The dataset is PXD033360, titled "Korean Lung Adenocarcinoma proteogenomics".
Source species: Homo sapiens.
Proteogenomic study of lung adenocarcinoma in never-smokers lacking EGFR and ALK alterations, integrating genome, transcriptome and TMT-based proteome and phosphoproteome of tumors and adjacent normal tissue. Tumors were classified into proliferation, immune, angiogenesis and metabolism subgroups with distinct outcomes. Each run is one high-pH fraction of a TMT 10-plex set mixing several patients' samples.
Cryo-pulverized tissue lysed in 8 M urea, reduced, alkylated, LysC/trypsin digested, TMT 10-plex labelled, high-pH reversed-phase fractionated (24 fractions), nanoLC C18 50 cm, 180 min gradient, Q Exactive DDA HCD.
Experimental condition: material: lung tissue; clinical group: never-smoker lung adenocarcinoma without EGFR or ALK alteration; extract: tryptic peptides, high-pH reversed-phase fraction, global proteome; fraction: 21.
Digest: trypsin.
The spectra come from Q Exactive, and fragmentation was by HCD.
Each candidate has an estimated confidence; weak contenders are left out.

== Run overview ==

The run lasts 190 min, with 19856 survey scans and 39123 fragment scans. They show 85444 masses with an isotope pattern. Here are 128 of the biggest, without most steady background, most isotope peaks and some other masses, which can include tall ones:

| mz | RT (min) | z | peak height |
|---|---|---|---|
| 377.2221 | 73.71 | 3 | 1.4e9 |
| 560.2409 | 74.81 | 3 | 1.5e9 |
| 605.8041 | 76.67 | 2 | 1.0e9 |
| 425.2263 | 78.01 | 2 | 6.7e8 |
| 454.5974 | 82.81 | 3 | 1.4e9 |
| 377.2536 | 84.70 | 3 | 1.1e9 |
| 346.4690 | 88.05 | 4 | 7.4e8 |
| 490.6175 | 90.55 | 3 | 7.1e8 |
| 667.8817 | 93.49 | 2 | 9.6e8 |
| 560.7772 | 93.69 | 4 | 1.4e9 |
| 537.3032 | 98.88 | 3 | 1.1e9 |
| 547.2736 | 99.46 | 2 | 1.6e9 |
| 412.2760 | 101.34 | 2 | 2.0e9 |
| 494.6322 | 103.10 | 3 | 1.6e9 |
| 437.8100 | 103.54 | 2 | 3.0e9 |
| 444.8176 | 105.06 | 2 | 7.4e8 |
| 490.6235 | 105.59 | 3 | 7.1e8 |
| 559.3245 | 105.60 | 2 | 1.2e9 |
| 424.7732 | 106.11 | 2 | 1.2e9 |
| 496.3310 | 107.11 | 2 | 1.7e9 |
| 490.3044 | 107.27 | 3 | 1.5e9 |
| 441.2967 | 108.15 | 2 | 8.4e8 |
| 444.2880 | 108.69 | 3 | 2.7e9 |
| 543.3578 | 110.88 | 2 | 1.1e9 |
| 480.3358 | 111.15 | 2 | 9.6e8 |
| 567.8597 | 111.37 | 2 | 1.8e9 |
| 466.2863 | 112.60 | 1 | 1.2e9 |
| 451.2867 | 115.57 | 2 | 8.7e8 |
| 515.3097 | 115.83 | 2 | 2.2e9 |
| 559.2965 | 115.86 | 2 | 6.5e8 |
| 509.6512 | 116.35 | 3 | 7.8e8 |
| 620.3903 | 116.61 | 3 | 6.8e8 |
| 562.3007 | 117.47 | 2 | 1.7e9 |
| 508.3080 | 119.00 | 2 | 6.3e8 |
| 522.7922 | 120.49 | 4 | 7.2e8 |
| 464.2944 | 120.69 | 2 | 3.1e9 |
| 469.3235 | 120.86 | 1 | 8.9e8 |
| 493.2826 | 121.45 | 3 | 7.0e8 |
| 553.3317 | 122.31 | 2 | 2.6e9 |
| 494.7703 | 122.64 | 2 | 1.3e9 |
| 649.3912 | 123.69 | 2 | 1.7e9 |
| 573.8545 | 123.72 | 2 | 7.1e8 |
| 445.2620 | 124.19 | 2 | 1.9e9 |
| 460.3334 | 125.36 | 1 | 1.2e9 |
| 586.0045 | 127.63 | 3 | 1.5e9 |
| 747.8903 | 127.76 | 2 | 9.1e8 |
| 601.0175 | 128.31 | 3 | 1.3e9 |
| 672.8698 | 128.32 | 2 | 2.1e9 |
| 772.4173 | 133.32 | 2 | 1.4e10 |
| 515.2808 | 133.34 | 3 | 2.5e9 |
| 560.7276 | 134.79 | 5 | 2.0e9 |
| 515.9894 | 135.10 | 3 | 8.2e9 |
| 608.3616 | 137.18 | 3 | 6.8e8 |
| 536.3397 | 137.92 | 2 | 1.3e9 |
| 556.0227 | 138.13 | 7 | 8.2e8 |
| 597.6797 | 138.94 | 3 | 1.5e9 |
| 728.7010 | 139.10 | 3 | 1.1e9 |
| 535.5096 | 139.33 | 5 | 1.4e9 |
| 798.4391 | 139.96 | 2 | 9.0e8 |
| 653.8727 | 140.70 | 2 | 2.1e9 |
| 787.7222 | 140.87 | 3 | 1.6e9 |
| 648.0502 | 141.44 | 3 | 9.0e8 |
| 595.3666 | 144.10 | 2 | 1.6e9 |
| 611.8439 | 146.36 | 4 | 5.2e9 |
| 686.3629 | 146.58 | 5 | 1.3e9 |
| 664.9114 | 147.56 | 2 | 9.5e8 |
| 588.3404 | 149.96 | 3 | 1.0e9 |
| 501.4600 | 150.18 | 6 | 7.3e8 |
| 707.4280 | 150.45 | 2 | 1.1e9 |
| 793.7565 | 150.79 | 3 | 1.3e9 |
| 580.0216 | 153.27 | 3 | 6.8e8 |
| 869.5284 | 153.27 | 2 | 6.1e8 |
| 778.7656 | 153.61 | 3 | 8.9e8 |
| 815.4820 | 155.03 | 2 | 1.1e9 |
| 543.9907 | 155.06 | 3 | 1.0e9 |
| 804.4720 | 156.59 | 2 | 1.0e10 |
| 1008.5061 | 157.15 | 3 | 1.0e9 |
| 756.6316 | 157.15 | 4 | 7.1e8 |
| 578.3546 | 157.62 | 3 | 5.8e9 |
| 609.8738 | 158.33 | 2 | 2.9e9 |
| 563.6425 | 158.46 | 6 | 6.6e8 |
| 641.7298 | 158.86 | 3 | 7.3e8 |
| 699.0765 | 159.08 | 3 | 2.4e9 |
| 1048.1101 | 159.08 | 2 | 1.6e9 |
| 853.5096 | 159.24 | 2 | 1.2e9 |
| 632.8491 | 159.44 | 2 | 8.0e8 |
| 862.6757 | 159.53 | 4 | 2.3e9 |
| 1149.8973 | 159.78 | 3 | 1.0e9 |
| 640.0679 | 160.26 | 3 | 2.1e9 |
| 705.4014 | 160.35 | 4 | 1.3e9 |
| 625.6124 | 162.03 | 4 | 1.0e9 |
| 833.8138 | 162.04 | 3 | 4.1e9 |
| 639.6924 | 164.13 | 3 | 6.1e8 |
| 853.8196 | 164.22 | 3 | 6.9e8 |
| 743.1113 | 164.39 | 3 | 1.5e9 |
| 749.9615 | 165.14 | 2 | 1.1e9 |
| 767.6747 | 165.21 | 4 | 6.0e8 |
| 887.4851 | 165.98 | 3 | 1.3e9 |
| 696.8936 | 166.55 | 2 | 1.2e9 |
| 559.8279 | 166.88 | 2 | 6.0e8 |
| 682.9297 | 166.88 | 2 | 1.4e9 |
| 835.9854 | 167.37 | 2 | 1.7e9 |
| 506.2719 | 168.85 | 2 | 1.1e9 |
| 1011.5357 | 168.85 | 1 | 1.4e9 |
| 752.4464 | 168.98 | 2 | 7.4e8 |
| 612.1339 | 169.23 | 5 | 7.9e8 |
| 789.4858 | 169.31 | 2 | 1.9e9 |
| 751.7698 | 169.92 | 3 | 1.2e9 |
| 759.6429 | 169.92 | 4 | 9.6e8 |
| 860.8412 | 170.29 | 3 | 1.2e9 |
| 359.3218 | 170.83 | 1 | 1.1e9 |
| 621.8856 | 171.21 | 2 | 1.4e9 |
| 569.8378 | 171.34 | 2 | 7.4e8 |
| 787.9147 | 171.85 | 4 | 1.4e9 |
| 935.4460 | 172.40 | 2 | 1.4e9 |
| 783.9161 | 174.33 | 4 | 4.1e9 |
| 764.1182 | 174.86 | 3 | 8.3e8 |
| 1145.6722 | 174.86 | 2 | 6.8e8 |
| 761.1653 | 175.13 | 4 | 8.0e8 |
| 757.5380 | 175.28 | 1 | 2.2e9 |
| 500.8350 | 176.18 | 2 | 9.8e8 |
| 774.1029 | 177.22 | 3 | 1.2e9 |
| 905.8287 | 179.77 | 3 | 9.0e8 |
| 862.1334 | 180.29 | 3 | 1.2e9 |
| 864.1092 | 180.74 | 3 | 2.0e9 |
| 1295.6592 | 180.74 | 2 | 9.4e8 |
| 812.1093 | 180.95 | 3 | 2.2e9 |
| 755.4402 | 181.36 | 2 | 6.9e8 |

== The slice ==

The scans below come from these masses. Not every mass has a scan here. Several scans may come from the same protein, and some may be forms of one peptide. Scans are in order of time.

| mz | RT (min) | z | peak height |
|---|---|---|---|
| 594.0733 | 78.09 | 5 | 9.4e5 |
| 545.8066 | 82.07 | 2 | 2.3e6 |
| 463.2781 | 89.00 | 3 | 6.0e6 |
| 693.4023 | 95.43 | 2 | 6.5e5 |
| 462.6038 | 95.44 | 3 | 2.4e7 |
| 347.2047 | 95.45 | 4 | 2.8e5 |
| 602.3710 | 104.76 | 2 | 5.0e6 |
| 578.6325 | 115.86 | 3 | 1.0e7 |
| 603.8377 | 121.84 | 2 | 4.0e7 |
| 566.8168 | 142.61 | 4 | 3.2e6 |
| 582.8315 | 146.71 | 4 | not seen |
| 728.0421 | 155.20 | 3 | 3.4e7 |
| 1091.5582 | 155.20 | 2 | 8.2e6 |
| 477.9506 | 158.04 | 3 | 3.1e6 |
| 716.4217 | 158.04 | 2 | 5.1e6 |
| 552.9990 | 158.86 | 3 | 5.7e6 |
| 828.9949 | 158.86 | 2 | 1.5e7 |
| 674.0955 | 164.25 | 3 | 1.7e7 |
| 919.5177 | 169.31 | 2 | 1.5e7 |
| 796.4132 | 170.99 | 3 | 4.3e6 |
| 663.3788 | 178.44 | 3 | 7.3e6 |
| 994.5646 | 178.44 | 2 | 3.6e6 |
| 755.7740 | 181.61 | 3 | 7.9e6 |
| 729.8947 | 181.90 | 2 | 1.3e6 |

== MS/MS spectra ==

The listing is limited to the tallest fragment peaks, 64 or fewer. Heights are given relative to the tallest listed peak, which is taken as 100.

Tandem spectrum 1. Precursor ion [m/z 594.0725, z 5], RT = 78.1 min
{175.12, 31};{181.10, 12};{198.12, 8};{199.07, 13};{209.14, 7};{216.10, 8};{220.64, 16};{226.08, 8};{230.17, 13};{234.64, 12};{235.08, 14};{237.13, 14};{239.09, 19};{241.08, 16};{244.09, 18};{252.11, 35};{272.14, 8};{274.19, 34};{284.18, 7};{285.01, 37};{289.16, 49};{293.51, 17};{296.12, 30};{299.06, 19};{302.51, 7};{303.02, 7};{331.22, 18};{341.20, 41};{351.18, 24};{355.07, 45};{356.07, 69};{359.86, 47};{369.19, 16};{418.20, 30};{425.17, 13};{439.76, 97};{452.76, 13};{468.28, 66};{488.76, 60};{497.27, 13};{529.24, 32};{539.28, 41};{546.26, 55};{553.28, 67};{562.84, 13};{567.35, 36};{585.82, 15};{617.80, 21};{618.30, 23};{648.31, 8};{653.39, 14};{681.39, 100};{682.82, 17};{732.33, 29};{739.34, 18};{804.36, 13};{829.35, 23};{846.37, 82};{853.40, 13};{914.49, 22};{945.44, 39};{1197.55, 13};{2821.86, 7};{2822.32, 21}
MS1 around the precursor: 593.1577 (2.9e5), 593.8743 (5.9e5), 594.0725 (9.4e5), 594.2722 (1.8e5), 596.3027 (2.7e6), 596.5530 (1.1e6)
Top candidate: [TMT6plex]-THVNPM[Oxidation]DEEENEVNHVNGEQENR as its M+1 isotope, high, 85%; or [TMT6plex]-THVNP[Oxidation]MDEEENEVNHVNGEQENR as its M+1 isotope, very low, 10%
Source protein: WD repeat-containing protein 48 (WDR48, Q8TAF3)
Ions assigned for the first candidate: [(175.12, "y1+"), (289.16, "y2+"), (418.20, "y3+"), (546.26, "y4+"), (732.33, "y6+"), (846.37, "y7+"), (945.44, "y8+"), (648.31, "y11++"), (331.22, "b1+"), (468.28, "b2+"), (234.64, "b2++"), (567.35, "b3+"), (284.18, "b3++"), (681.39, "b4+"), (341.20, "b4++"), (272.14, "y2-NH3+"), (529.24, "y4-NH3+"), (829.35, "y7-NH3+"), (653.39, "a4+"), (351.18, "internal-HVN"), (230.17, "tag ion")]

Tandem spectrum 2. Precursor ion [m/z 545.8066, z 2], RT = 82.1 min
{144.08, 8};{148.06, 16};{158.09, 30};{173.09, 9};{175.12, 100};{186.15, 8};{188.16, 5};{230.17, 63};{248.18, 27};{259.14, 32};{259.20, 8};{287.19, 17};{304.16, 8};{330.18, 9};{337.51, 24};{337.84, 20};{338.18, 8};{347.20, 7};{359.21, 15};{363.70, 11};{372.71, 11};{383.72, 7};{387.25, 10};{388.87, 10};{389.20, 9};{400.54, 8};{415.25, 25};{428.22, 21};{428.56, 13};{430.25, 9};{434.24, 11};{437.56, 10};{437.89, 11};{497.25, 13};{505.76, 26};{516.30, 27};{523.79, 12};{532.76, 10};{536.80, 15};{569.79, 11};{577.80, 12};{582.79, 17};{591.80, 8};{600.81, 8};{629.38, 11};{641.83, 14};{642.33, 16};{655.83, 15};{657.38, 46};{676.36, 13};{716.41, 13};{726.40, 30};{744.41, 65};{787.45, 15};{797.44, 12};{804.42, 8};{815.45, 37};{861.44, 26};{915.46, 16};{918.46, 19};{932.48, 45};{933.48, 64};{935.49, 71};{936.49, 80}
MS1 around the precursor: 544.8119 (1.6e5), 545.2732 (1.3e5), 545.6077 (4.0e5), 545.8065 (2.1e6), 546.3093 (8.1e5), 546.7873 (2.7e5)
Top candidate: [TMT6plex]-GQELSATR, very high, 99%
Source protein: Supervillin (SVIL, O95425)
Ions assigned: [(175.12, "y1+"), (347.20, "y3+"), (434.24, "y4+"), (676.36, "y6+"), (804.42, "y7+"), (287.19, "b1+"), (415.25, "b2+"), (657.38, "b4+"), (744.41, "b5+"), (815.45, "b6+"), (158.09, "y1-NH3+"), (259.14, "y2-NH3+"), (330.18, "y3-NH3+"), (726.40, "b5-H2O+"), (797.44, "b6-H2O+"), (259.20, "a1+"), (387.25, "a2+"), (516.30, "a3+"), (629.38, "a4+"), (716.41, "a5+"), (787.45, "a6+"), (536.80, "precursor-H2O++"), (230.17, "tag ion")]

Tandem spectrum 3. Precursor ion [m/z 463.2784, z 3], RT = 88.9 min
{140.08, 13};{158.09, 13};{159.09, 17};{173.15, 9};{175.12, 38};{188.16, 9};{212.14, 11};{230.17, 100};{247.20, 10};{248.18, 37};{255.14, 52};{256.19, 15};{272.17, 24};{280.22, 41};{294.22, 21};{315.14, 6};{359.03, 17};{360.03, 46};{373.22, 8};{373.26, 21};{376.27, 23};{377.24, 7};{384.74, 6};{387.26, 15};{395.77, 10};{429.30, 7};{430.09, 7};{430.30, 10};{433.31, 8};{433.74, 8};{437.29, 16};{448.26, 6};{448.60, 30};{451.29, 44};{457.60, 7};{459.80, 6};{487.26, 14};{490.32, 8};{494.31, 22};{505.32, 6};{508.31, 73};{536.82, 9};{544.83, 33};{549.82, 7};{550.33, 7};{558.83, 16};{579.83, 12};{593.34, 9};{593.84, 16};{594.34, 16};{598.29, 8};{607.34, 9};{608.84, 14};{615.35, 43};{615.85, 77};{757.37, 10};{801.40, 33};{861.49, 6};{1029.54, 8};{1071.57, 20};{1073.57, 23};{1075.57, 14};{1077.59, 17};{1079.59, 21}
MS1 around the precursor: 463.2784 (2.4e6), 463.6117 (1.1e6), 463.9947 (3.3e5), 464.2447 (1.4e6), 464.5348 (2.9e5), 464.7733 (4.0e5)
Top candidate: [TMT6plex]-K[TMT6plex]WQNTPR, very high, 99%
Source protein: Nucleoporin p58/p45 (NUP58, Q9BVL2)
Ions assigned: [(175.12, "y1+"), (272.17, "y2+"), (373.22, "y3+"), (487.26, "y4+"), (801.40, "y6+"), (294.22, "b1++"), (387.26, "b2++"), (451.29, "b3++"), (508.31, "b4++"), (558.83, "b5++"), (158.09, "y1-NH3+"), (255.14, "y2-NH3+"), (598.29, "y5-NH3+"), (549.82, "b5-H2O++"), (457.60, "precursor-NH3+++"), (159.09, "imm. W"), (230.17, "tag ion"), (550.33, "b5-H2O++ M+1")]

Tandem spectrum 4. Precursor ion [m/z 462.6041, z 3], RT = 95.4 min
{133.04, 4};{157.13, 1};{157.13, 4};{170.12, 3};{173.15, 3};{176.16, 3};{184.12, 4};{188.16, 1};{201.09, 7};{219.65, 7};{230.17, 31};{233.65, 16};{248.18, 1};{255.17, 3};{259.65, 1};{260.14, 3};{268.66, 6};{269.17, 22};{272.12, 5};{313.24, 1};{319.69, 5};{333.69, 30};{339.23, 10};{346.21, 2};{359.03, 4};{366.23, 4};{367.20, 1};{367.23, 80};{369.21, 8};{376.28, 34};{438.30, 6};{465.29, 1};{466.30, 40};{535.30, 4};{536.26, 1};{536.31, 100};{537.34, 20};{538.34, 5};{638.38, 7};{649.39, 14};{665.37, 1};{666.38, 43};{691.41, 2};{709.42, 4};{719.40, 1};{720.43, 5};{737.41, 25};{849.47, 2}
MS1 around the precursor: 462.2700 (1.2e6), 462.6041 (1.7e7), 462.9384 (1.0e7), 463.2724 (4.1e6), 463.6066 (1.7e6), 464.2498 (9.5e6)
Top candidate: [TMT6plex]-HVAEAIC[Carbamidomethyl]K[TMT6plex], very high, 99%
Source protein: Apolipoprotein B-100 (APOB, P04114)
Ions assigned: [(376.28, "y1+"), (536.31, "y2+"), (268.66, "y2++"), (649.39, "y3+"), (720.43, "y4+"), (849.47, "y5+"), (367.23, "b1+"), (184.12, "b1++"), (466.30, "b2+"), (233.65, "b2++"), (269.17, "b3++"), (666.38, "b4+"), (333.69, "b4++"), (737.41, "b5+"), (369.21, "b5++"), (260.14, "y2-NH3++"), (719.40, "b5-H2O+"), (339.23, "a1+"), (438.30, "a2+"), (638.38, "a4+"), (709.42, "a5+"), (201.09, "internal-AE"), (272.12, "internal-AEA"), (133.04, "imm. C(cam)"), (230.17, "tag ion")]

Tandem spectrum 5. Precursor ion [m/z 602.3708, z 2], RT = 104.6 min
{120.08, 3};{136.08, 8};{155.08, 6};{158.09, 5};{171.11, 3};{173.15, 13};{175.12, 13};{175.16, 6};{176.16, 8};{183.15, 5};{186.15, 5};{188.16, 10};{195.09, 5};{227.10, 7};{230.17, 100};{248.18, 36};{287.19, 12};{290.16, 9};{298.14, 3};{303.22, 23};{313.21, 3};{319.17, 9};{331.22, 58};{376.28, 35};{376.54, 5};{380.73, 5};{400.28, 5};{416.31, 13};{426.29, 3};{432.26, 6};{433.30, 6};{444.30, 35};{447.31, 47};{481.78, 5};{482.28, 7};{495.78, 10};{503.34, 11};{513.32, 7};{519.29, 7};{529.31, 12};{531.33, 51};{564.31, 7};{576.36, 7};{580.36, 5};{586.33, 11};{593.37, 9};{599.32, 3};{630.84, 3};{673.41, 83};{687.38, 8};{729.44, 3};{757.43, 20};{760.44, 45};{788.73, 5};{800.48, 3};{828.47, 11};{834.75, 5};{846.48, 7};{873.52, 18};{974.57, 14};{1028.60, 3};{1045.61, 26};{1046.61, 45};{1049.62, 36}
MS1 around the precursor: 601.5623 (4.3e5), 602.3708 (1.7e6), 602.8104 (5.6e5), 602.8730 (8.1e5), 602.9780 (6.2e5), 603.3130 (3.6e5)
Top candidate: [TMT6plex]-TLSPEAK[TMT6plex], very high, 99%
Source protein: RAC-beta serine/threonine-protein kinase (AKT2, P31751)
Ions assigned: [(376.28, "y1+"), (447.31, "y2+"), (576.36, "y3+"), (673.41, "y4+"), (760.44, "y5+"), (873.52, "y6+"), (331.22, "b1+"), (444.30, "b2+"), (531.33, "b3+"), (757.43, "b5+"), (828.47, "b6+"), (426.29, "b2-H2O+"), (513.32, "b3-H2O+"), (303.22, "a1+"), (416.31, "a2+"), (503.34, "a3+"), (729.44, "a5+"), (800.48, "a6+"), (593.37, "precursor-H2O++"), (227.10, "internal-PE"), (298.14, "internal-PEA"), (230.17, "tag ion")]

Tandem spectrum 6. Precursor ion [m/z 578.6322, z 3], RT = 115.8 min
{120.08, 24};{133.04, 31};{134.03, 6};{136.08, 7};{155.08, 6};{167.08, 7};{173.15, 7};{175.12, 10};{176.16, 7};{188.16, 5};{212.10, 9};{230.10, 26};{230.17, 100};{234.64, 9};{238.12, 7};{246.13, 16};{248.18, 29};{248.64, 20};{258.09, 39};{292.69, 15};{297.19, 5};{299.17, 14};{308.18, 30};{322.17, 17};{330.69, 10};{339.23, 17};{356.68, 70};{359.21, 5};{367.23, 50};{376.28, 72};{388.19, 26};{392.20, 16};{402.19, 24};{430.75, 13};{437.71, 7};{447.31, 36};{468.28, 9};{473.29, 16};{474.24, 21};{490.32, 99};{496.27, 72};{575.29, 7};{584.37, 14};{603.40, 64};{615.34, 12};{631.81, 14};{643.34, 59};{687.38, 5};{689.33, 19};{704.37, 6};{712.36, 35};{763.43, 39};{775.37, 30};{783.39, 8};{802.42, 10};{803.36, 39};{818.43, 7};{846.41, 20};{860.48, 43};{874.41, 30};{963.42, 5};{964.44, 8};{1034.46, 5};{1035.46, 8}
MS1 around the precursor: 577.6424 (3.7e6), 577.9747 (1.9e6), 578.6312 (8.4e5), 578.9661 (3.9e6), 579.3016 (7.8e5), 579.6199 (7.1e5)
Top candidate: [TMT6plex]-HEFC[Carbamidomethyl]APC[Carbamidomethyl]INK[TMT6plex], very high, 99%
Source protein: E3 ubiquitin-protein ligase DTX3L (DTX3L, Q8TDB6)
Ions assigned: [(376.28, "y1+"), (490.32, "y2+"), (603.40, "y3+"), (763.43, "y4+"), (860.48, "y5+"), (430.75, "y5++"), (367.23, "b1+"), (496.27, "b2+"), (248.64, "b2++"), (643.34, "b3+"), (322.17, "b3++"), (803.36, "b4+"), (402.19, "b4++"), (874.41, "b5+"), (437.71, "b5++"), (473.29, "y2-NH3+"), (339.23, "a1+"), (468.28, "a2+"), (615.34, "a3+"), (775.37, "a4+"), (846.41, "a5+"), (230.10, "internal-PC[Carbamidomethyl]-CO"), (258.09, "internal-PC[Carbamidomethyl]"), (120.08, "imm. F"), (133.04, "imm. C(cam)"), (230.17, "tag ion")]

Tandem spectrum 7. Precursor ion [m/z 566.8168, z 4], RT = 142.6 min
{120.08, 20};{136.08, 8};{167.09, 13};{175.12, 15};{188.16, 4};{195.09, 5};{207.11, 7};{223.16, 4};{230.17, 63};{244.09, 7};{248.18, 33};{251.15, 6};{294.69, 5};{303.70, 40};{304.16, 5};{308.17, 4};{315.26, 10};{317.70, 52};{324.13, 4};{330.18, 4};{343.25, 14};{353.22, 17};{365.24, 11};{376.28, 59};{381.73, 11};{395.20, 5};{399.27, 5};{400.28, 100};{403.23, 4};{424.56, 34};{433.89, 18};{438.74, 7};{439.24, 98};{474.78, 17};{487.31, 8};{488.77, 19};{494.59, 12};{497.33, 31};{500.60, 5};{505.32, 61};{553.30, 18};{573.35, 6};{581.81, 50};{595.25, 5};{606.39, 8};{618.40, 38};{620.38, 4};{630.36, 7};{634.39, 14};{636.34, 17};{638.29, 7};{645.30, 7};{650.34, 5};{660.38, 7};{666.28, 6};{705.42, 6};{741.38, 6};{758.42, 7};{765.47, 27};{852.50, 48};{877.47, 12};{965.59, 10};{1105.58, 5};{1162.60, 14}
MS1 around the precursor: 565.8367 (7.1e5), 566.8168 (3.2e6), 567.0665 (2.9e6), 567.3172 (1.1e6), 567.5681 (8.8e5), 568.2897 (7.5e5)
Top candidate: [TMT6plex]-LGPHAGDVEGHLSFLEK[TMT6plex], very high, 99%
Source protein: Apolipoprotein A-IV (APOA4, P06727)
Ions assigned: [(376.28, "y1+"), (505.32, "y2+"), (618.40, "y3+"), (765.47, "y4+"), (852.50, "y5+"), (965.59, "y6+"), (343.25, "b1+"), (400.28, "b2+"), (497.33, "b3+"), (634.39, "b4+"), (317.70, "b4++"), (705.42, "b5+"), (353.22, "b5++"), (381.73, "b6++"), (877.47, "b7+"), (439.24, "b7++"), (488.77, "b8++"), (1105.58, "b9+"), (553.30, "b9++"), (1162.60, "b10+"), (581.81, "b10++"), (650.34, "b11++"), (433.89, "b11+++"), (500.60, "b13+++"), (487.31, "y2-H2O+"), (636.34, "y9-NH3++"), (741.38, "b13-H2O++"), (315.26, "a1+"), (606.39, "a4+"), (167.09, "internal-GH-CO"), (195.09, "internal-GH"), (223.16, "internal-HL-CO"), (244.09, "internal-AGD"), (251.15, "internal-HL"), (308.17, "internal-GHL"), (324.13, "internal-EGH"), (395.20, "internal-GHLS"), (120.08, "imm. F"), (230.17, "tag ion")]

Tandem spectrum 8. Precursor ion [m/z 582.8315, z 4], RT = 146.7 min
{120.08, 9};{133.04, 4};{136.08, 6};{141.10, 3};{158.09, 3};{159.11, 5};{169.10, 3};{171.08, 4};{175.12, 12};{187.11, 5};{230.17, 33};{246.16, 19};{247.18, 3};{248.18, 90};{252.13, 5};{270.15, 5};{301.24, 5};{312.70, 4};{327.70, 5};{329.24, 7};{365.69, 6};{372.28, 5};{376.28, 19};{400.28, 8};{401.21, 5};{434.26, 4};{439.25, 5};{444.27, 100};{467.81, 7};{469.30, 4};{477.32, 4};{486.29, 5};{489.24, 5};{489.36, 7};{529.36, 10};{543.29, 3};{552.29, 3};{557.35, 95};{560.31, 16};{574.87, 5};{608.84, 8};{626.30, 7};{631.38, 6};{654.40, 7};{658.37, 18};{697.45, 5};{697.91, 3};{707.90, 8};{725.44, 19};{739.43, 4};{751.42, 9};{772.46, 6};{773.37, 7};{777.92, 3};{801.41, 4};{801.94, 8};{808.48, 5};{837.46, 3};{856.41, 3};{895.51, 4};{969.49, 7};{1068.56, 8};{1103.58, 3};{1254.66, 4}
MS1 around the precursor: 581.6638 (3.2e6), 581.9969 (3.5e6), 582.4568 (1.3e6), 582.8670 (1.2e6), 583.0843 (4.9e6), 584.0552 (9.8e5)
Top candidate: [TMT6plex]-GIC[Carbamidomethyl]VIC[Carbamidomethyl]MDTISNK[TMT6plex]K[TMT6plex] as its M+2 isotope, high, 85%; or anything else, very low, 15%
Source protein: E3 ubiquitin-protein ligase DTX3L (DTX3L, Q8TDB6)
Ions assigned: [(376.28, "y1+"), (467.81, "y4++"), (574.87, "y6++"), (697.91, "y8++"), (777.92, "y9++"), (400.28, "b2+"), (560.31, "b3+"), (772.46, "b5+"), (372.28, "a2+"), (133.04, "imm. C(cam)"), (230.17, "tag ion")]

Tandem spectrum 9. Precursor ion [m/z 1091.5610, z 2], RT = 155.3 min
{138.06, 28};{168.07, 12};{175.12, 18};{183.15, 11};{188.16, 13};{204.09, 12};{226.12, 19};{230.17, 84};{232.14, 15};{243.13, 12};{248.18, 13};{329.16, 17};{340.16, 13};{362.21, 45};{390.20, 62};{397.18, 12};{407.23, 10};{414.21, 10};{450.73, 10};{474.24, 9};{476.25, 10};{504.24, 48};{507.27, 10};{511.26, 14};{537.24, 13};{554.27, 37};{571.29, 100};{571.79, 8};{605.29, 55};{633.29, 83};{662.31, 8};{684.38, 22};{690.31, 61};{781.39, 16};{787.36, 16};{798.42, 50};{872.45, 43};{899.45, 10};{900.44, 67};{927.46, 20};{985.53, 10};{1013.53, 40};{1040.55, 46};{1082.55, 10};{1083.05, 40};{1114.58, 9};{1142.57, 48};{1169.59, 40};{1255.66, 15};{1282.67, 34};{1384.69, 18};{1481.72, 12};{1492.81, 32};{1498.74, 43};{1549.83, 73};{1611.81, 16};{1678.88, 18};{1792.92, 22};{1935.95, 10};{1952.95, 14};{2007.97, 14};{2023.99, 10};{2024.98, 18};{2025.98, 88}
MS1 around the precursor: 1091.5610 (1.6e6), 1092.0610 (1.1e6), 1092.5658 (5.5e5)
Top candidate: [TMT6plex]-C[Carbamidomethyl]NEGPILELENLPQNGR, very high, 99%
Source protein: Urokinase plasminogen activator surface receptor (PLAUR, Q03405)
Ions assigned: [(175.12, "y1+"), (232.14, "y2+"), (474.24, "y4+"), (571.29, "y5+"), (684.38, "y6+"), (798.42, "y7+"), (927.46, "y8+"), (1040.55, "y9+"), (1169.59, "y10+"), (1282.67, "y11+"), (1492.81, "y13+"), (1549.83, "y14+"), (1678.88, "y15+"), (1792.92, "y16+"), (390.20, "b1+"), (504.24, "b2+"), (633.29, "b3+"), (690.31, "b4+"), (787.36, "b5+"), (900.44, "b6+"), (1013.53, "b7+"), (1142.57, "b8+"), (1255.66, "b9+"), (1384.69, "b10+"), (1498.74, "b11+"), (1611.81, "b12+"), (329.16, "y3-NH3+"), (554.27, "y5-NH3+"), (781.39, "y7-NH3+"), (1481.72, "b11-NH3+"), (362.21, "a1+"), (476.25, "a2+"), (605.29, "a3+"), (662.31, "a4+"), (872.45, "a6+"), (985.53, "a7+"), (1114.58, "a8+"), (1082.55, "precursor-H2O++"), (1083.05, "precursor-NH3++"), (226.12, "internal-PQ"), (243.13, "internal-LE"), (340.16, "internal-PQN"), (397.18, "internal-PQNG"), (230.17, "tag ion")]

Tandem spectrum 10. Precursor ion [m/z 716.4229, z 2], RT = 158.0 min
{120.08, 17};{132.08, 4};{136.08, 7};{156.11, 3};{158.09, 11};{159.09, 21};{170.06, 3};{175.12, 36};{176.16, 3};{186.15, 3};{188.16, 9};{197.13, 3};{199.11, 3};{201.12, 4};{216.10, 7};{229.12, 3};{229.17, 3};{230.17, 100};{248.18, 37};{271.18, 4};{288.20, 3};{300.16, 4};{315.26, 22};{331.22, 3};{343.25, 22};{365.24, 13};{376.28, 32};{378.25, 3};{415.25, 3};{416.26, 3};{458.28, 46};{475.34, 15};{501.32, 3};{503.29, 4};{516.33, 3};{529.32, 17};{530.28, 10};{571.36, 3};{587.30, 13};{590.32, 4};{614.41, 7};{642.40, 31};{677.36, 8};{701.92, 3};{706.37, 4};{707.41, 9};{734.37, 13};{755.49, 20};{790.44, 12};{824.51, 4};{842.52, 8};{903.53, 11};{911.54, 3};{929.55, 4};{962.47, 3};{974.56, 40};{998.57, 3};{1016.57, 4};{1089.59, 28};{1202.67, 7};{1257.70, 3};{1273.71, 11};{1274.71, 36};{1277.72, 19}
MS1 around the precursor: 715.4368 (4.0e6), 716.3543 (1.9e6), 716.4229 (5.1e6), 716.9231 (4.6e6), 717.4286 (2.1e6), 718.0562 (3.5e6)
Top candidate: [TMT6plex]-IDALLSSSQIR, very high, 99%
Source protein: Spermatogenesis-defective protein 39 homolog (VIPAS39, Q9H9C1)
Ions assigned: [(175.12, "y1+"), (288.20, "y2+"), (416.26, "y3+"), (503.29, "y4+"), (590.32, "y5+"), (677.36, "y6+"), (790.44, "y7+"), (903.53, "y8+"), (974.56, "y9+"), (1089.59, "y10+"), (343.25, "b1+"), (458.28, "b2+"), (529.32, "b3+"), (642.40, "b4+"), (755.49, "b5+"), (842.52, "b6+"), (929.55, "b7+"), (1016.57, "b8+"), (158.09, "y1-NH3+"), (271.18, "y2-NH3+"), (824.51, "b6-H2O+"), (911.54, "b7-H2O+"), (998.57, "b8-H2O+"), (315.26, "a1+"), (501.32, "a3+"), (614.41, "a4+"), (707.41, "precursor-H2O++"), (201.12, "internal-LS"), (216.10, "internal-SQ"), (300.16, "internal-DAL"), (230.17, "tag ion")]

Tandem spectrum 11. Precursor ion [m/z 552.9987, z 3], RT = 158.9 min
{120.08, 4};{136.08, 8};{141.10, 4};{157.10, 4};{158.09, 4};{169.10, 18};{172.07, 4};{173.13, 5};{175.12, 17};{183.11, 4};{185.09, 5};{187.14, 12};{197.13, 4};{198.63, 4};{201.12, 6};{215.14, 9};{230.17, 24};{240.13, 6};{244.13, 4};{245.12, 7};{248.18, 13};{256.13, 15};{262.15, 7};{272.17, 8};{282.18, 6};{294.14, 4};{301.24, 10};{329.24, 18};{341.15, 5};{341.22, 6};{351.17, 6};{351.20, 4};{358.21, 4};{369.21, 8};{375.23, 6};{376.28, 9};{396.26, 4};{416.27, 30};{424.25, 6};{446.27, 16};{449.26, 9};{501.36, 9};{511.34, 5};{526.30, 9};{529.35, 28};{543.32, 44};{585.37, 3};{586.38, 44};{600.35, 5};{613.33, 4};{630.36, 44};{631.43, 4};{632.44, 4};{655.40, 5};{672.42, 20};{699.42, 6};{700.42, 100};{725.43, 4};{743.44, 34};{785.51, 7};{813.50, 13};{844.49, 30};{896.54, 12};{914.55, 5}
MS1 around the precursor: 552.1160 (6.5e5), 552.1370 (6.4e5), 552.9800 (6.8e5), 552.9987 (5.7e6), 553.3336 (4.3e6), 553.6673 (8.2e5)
Top candidate: [TMT6plex]-VSIGNITLSPAISR, very high, 99%
Source protein: F-BAR domain only protein 2 (FCHO2, Q0JRZ9)
Ions assigned: [(175.12, "y1+"), (262.15, "y2+"), (375.23, "y3+"), (446.27, "y4+"), (543.32, "y5+"), (272.17, "y5++"), (630.36, "y6+"), (743.44, "y7+"), (844.49, "y8+"), (329.24, "b1+"), (416.27, "b2+"), (529.35, "b3+"), (586.38, "b4+"), (700.42, "b5+"), (813.50, "b6+"), (914.55, "b7+"), (158.09, "y1-NH3+"), (245.12, "y2-NH3+"), (358.21, "y3-NH3+"), (526.30, "y5-NH3+"), (613.33, "y6-NH3+"), (725.43, "y7-H2O+"), (511.34, "b3-H2O+"), (896.54, "b7-H2O+"), (301.24, "a1+"), (501.36, "a3+"), (672.42, "a5+"), (785.51, "a6+"), (141.10, "internal-PA-CO"), (157.10, "internal-SP-CO"), (169.10, "internal-PA"), (172.07, "internal-GN"), (173.13, "internal-SI-CO"), (183.11, "internal-SI-H2O"), (185.09, "internal-SP"), (187.14, "internal-IT-CO"), (197.13, "internal-IT-H2O"), (201.12, "internal-SI"), (215.14, "internal-IT"), (256.13, "internal-SPA"), (282.18, "internal-PAI"), (369.21, "internal-LSPA"), (230.17, "tag ion")]

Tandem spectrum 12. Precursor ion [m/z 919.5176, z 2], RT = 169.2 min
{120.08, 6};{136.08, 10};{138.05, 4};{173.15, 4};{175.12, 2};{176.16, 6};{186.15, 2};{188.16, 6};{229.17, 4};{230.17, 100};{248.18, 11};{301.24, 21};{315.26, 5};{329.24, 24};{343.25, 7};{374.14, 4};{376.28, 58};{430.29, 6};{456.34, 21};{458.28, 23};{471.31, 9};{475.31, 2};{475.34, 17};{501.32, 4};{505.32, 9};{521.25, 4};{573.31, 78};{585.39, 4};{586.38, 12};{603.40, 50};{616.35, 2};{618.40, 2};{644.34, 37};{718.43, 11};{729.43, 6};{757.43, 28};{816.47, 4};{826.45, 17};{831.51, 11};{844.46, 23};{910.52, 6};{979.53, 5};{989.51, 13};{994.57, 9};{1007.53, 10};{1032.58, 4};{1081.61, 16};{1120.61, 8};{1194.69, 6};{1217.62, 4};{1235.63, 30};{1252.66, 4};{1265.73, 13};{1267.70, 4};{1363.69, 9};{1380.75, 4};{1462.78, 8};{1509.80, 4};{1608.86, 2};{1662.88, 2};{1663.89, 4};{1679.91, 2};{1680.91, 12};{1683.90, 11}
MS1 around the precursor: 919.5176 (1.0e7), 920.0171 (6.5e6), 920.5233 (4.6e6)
Top candidate: [TMT6plex]-VEDALSYLDQVK[TMT6plex], very high, 99%
Source protein: Paired amphipathic helix protein Sin3a (SIN3A, Q96ST3)
Ions assigned: [(376.28, "y1+"), (475.34, "y2+"), (603.40, "y3+"), (718.43, "y4+"), (831.51, "y5+"), (994.57, "y6+"), (1081.61, "y7+"), (1194.69, "y8+"), (1265.73, "y9+"), (1380.75, "y10+"), (1509.80, "y11+"), (329.24, "b1+"), (458.28, "b2+"), (573.31, "b3+"), (644.34, "b4+"), (757.43, "b5+"), (844.46, "b6+"), (1007.53, "b7+"), (1120.61, "b8+"), (1235.63, "b9+"), (1363.69, "b10+"), (585.39, "y3-H2O+"), (586.38, "y3-NH3+"), (826.45, "b6-H2O+"), (989.51, "b7-H2O+"), (1217.62, "b9-H2O+"), (301.24, "a1+"), (430.29, "a2+"), (616.35, "a4+"), (729.43, "a5+"), (816.47, "a6+"), (979.53, "a7+"), (910.52, "precursor-H2O++"), (136.08, "imm. Y"), (230.17, "tag ion")]

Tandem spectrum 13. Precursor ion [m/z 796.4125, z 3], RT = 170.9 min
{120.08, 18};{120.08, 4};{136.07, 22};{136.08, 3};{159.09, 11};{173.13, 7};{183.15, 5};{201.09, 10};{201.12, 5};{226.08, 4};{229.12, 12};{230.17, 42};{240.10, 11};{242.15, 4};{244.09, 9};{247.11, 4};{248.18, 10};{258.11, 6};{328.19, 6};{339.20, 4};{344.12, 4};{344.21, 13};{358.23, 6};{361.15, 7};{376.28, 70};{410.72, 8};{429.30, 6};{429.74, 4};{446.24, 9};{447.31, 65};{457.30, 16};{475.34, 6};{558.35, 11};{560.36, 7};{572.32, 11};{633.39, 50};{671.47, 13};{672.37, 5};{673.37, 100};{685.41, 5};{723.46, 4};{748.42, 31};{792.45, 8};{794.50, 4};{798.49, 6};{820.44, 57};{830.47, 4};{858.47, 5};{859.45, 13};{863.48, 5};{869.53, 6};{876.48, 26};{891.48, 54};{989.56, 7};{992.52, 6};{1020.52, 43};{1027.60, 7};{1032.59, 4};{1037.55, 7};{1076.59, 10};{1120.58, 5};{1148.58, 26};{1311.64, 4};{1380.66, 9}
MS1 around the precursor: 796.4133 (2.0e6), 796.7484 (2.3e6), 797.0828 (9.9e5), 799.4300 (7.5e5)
Top candidate: [TMT6plex]-NLTDFAEQYSIQDWAK[TMT6plex], very high, 99%
Source protein: Apolipoprotein B-100 (APOB, P04114)
Ions assigned: [(376.28, "y1+"), (447.31, "y2+"), (633.39, "y3+"), (748.42, "y4+"), (876.48, "y5+"), (989.56, "y6+"), (1076.59, "y7+"), (344.21, "b1+"), (457.30, "b2+"), (558.35, "b3+"), (673.37, "b4+"), (820.44, "b5+"), (891.48, "b6+"), (1020.52, "b7+"), (1148.58, "b8+"), (1311.64, "b9+"), (858.47, "y5-H2O+"), (859.45, "y5-NH3+"), (429.74, "y5-H2O++"), (1380.66, "b10-H2O+"), (429.30, "a2+"), (792.45, "a5+"), (863.48, "a6+"), (992.52, "a7+"), (1120.58, "a8+"), (173.13, "internal-SI-CO"), (201.09, "internal-AE"), (201.12, "internal-SI"), (240.10, "internal-EQ-H2O"), (242.15, "internal-IQ"), (244.09, "internal-QD"), (258.11, "internal-EQ"), (120.08, "imm. F"), (136.07, "imm. Y"), (159.09, "imm. W"), (230.17, "tag ion")]

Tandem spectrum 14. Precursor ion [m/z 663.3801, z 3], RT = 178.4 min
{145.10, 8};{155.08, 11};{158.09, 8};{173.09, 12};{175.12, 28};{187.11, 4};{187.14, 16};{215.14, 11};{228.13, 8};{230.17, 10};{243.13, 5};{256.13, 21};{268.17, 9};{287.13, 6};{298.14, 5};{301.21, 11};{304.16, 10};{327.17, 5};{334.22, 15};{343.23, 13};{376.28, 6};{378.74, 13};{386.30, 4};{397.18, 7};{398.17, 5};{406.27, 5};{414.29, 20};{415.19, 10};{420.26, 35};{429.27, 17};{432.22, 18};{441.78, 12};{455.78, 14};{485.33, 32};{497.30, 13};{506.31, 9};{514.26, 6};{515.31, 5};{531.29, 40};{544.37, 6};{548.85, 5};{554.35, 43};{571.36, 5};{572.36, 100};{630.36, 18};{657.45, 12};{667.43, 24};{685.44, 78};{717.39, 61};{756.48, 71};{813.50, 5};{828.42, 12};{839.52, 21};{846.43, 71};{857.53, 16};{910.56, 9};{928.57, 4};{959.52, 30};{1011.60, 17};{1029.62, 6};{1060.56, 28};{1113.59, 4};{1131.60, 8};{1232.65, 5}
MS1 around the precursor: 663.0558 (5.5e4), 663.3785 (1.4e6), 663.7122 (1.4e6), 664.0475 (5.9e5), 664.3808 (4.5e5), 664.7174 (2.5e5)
Top candidate: [TMT6plex]-ALASLATATLESVVQER, very high, 99%
Source protein: DNA-directed RNA polymerase III subunit RPC3 (POLR3C, Q9BUI4)
Ions assigned: [(175.12, "y1+"), (304.16, "y2+"), (432.22, "y3+"), (531.29, "y4+"), (630.36, "y5+"), (717.39, "y6+"), (846.43, "y7+"), (959.52, "y8+"), (1060.56, "y9+"), (1131.60, "y10+"), (1232.65, "y11+"), (301.21, "b1+"), (414.29, "b2+"), (485.33, "b3+"), (572.36, "b4+"), (685.44, "b5+"), (756.48, "b6+"), (857.53, "b7+"), (928.57, "b8+"), (1029.62, "b9+"), (158.09, "y1-NH3+"), (287.13, "y2-NH3+"), (415.19, "y3-NH3+"), (514.26, "y4-NH3+"), (828.42, "y7-H2O+"), (1113.59, "y10-H2O+"), (554.35, "b4-H2O+"), (667.43, "b5-H2O+"), (839.52, "b7-H2O+"), (910.56, "b8-H2O+"), (1011.60, "b9-H2O+"), (386.30, "a2+"), (544.37, "a4+"), (657.45, "a5+"), (145.10, "internal-AT-CO"), (155.08, "internal-AT-H2O"), (173.09, "internal-AT"), (187.11, "internal-SV"), (187.14, "internal-TL-CO"), (215.14, "internal-TL"), (228.13, "internal-VQ"), (243.13, "internal-LE"), (230.17, "tag ion")]

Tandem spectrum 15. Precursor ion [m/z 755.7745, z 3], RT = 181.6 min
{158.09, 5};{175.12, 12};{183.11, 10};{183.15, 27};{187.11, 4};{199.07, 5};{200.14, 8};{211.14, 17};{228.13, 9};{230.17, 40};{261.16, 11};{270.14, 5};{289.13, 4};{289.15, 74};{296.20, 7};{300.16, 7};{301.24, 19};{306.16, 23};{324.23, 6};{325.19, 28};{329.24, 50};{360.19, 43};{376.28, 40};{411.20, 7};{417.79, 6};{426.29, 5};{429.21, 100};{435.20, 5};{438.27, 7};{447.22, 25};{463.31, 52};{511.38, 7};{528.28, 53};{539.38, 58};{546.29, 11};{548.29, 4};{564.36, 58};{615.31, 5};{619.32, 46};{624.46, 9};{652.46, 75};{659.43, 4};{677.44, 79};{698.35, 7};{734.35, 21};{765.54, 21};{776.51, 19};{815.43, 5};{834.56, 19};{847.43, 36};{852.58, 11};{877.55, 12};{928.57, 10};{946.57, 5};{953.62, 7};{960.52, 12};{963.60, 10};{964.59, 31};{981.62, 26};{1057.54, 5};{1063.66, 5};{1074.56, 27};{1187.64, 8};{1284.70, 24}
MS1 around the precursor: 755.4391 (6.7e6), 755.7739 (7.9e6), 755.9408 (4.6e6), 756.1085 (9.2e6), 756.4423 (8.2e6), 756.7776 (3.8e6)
Top candidate: [TMT6plex]-VPLLLSEPINIIDALEMR, very high, 99%
Source protein: Apolipoprotein B-100 (APOB, P04114)
Ions assigned: [(175.12, "y1+"), (306.16, "y2+"), (435.20, "y3+"), (548.29, "y4+"), (619.32, "y5+"), (734.35, "y6+"), (847.43, "y7+"), (960.52, "y8+"), (1074.56, "y9+"), (1187.64, "y10+"), (1284.70, "y11+"), (329.24, "b1+"), (426.29, "b2+"), (539.38, "b3+"), (652.46, "b4+"), (765.54, "b5+"), (852.58, "b6+"), (981.62, "b7+"), (158.09, "y1-NH3+"), (289.13, "y2-NH3+"), (1057.54, "y9-NH3+"), (834.56, "b6-H2O+"), (963.60, "b7-H2O+"), (301.24, "a1+"), (511.38, "a3+"), (624.46, "a4+"), (953.62, "a7+"), (300.16, "internal-IDA"), (324.23, "internal-PLL"), (325.19, "internal-PIN"), (438.27, "internal-PINI"), (230.17, "tag ion")]

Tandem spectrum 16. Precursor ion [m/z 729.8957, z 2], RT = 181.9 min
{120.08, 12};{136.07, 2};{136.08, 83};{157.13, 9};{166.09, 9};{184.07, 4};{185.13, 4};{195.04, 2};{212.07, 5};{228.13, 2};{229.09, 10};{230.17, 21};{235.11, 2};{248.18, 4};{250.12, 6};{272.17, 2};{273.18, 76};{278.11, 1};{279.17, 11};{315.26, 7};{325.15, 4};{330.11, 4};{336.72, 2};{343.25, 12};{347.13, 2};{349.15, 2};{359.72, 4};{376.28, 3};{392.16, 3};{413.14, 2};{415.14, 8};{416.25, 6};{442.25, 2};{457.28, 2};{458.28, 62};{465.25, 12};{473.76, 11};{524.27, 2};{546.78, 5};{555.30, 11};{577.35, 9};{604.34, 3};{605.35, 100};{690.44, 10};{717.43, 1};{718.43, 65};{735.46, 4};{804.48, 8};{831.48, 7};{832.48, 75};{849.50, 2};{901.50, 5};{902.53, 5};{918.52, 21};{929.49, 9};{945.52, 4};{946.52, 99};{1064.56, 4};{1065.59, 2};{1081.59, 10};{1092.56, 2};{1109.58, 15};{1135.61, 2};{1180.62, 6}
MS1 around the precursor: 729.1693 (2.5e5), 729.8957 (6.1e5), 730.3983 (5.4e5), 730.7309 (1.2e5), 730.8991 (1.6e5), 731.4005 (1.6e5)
Top candidate: [TMT6plex]-IDFLNNYALF, very high, 99%
Source protein: Apolipoprotein B-100 (APOB, P04114)
Ions assigned: [(166.09, "y1+"), (279.17, "y2+"), (343.25, "b1+"), (458.28, "b2+"), (605.35, "b3+"), (718.43, "b4+"), (832.48, "b5+"), (946.52, "b6+"), (1109.58, "b7+"), (1180.62, "b8+"), (929.49, "b6-NH3+"), (1092.56, "b7-NH3+"), (315.26, "a1+"), (577.35, "a3+"), (690.44, "a4+"), (804.48, "a5+"), (918.52, "a6+"), (1081.59, "a7+"), (157.13, "internal-AL-CO"), (185.13, "internal-AL"), (228.13, "internal-LN"), (229.09, "internal-NN"), (235.11, "internal-YA"), (250.12, "internal-NY-CO"), (278.11, "internal-NY"), (349.15, "internal-NYA"), (392.16, "internal-NNY"), (120.08, "imm. F"), (136.08, "imm. Y"), (230.17, "tag ion")]

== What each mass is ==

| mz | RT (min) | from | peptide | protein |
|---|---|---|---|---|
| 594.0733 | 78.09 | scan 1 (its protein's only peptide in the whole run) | [TMT6plex]-THVNPM[Oxidation]DEEENEVNHVNGEQENR as its M+1 isotope (site uncertain) | WDR48 (rests on one peptide) |
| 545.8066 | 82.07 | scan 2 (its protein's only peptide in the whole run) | [TMT6plex]-GQELSATR | SVIL (rests on one peptide) |
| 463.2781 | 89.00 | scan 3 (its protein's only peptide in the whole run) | [TMT6plex]-K[TMT6plex]WQNTPR | NUP58 (rests on one peptide) |
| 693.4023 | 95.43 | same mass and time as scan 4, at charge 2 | [TMT6plex]-HVAEAIC[Carbamidomethyl]K[TMT6plex] | APOB |
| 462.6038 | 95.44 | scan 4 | [TMT6plex]-HVAEAIC[Carbamidomethyl]K[TMT6plex] | APOB |
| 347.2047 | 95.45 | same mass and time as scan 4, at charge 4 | [TMT6plex]-HVAEAIC[Carbamidomethyl]K[TMT6plex] | APOB |
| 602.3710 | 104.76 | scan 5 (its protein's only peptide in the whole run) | [TMT6plex]-TLSPEAK[TMT6plex] | AKT2 (rests on one peptide) |
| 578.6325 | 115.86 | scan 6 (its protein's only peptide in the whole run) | [TMT6plex]-HEFC[Carbamidomethyl]APC[Carbamidomethyl]INK[TMT6plex] | DTX3L (rests on one peptide) |
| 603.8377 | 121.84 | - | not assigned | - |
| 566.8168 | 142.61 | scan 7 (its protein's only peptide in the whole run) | [TMT6plex]-LGPHAGDVEGHLSFLEK[TMT6plex] | APOA4 (rests on one peptide) |
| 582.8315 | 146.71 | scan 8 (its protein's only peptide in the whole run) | [TMT6plex]-GIC[Carbamidomethyl]VIC[Carbamidomethyl]MDTISNK[TMT6plex]K[TMT6plex] as its M+2 isotope | DTX3L (rests on one peptide) |
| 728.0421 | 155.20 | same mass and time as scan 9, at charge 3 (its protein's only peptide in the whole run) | [TMT6plex]-C[Carbamidomethyl]NEGPILELENLPQNGR | PLAUR (rests on one peptide) |
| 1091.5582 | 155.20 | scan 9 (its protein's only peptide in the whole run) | [TMT6plex]-C[Carbamidomethyl]NEGPILELENLPQNGR | PLAUR (rests on one peptide) |
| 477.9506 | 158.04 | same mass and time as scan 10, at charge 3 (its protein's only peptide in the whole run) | [TMT6plex]-IDALLSSSQIR | VIPAS39 (rests on one peptide) |
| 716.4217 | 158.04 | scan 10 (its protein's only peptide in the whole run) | [TMT6plex]-IDALLSSSQIR | VIPAS39 (rests on one peptide) |
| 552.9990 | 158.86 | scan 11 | [TMT6plex]-VSIGNITLSPAISR | FCHO2 |
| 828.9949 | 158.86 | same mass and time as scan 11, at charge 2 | [TMT6plex]-VSIGNITLSPAISR | FCHO2 |
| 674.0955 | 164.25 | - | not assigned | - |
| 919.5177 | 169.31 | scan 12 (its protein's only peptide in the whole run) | [TMT6plex]-VEDALSYLDQVK[TMT6plex] | SIN3A (rests on one peptide) |
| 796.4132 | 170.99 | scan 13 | [TMT6plex]-NLTDFAEQYSIQDWAK[TMT6plex] | APOB |
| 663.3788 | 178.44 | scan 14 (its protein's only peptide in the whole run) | [TMT6plex]-ALASLATATLESVVQER | POLR3C (rests on one peptide) |
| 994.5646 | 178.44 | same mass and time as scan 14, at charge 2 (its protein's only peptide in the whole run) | [TMT6plex]-ALASLATATLESVVQER | POLR3C (rests on one peptide) |
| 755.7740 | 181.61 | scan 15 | [TMT6plex]-VPLLLSEPINIIDALEMR | APOB |
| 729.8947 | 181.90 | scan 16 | [TMT6plex]-IDFLNNYALF | APOB |

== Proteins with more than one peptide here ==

- Scans 4, 13, 15 and 16: 4 peptides of Apolipoprotein B-100 (APOB, P04114). These scans cover residues 255-262, 2026-2043, 2560-2575 and 3068-3077 of its 4563 residues.
- Scans 6 and 8: 2 peptides of E3 ubiquitin-protein ligase DTX3L (DTX3L, Q8TDB6). These scans cover residues 559-572 and 579-588 of its 740 residues.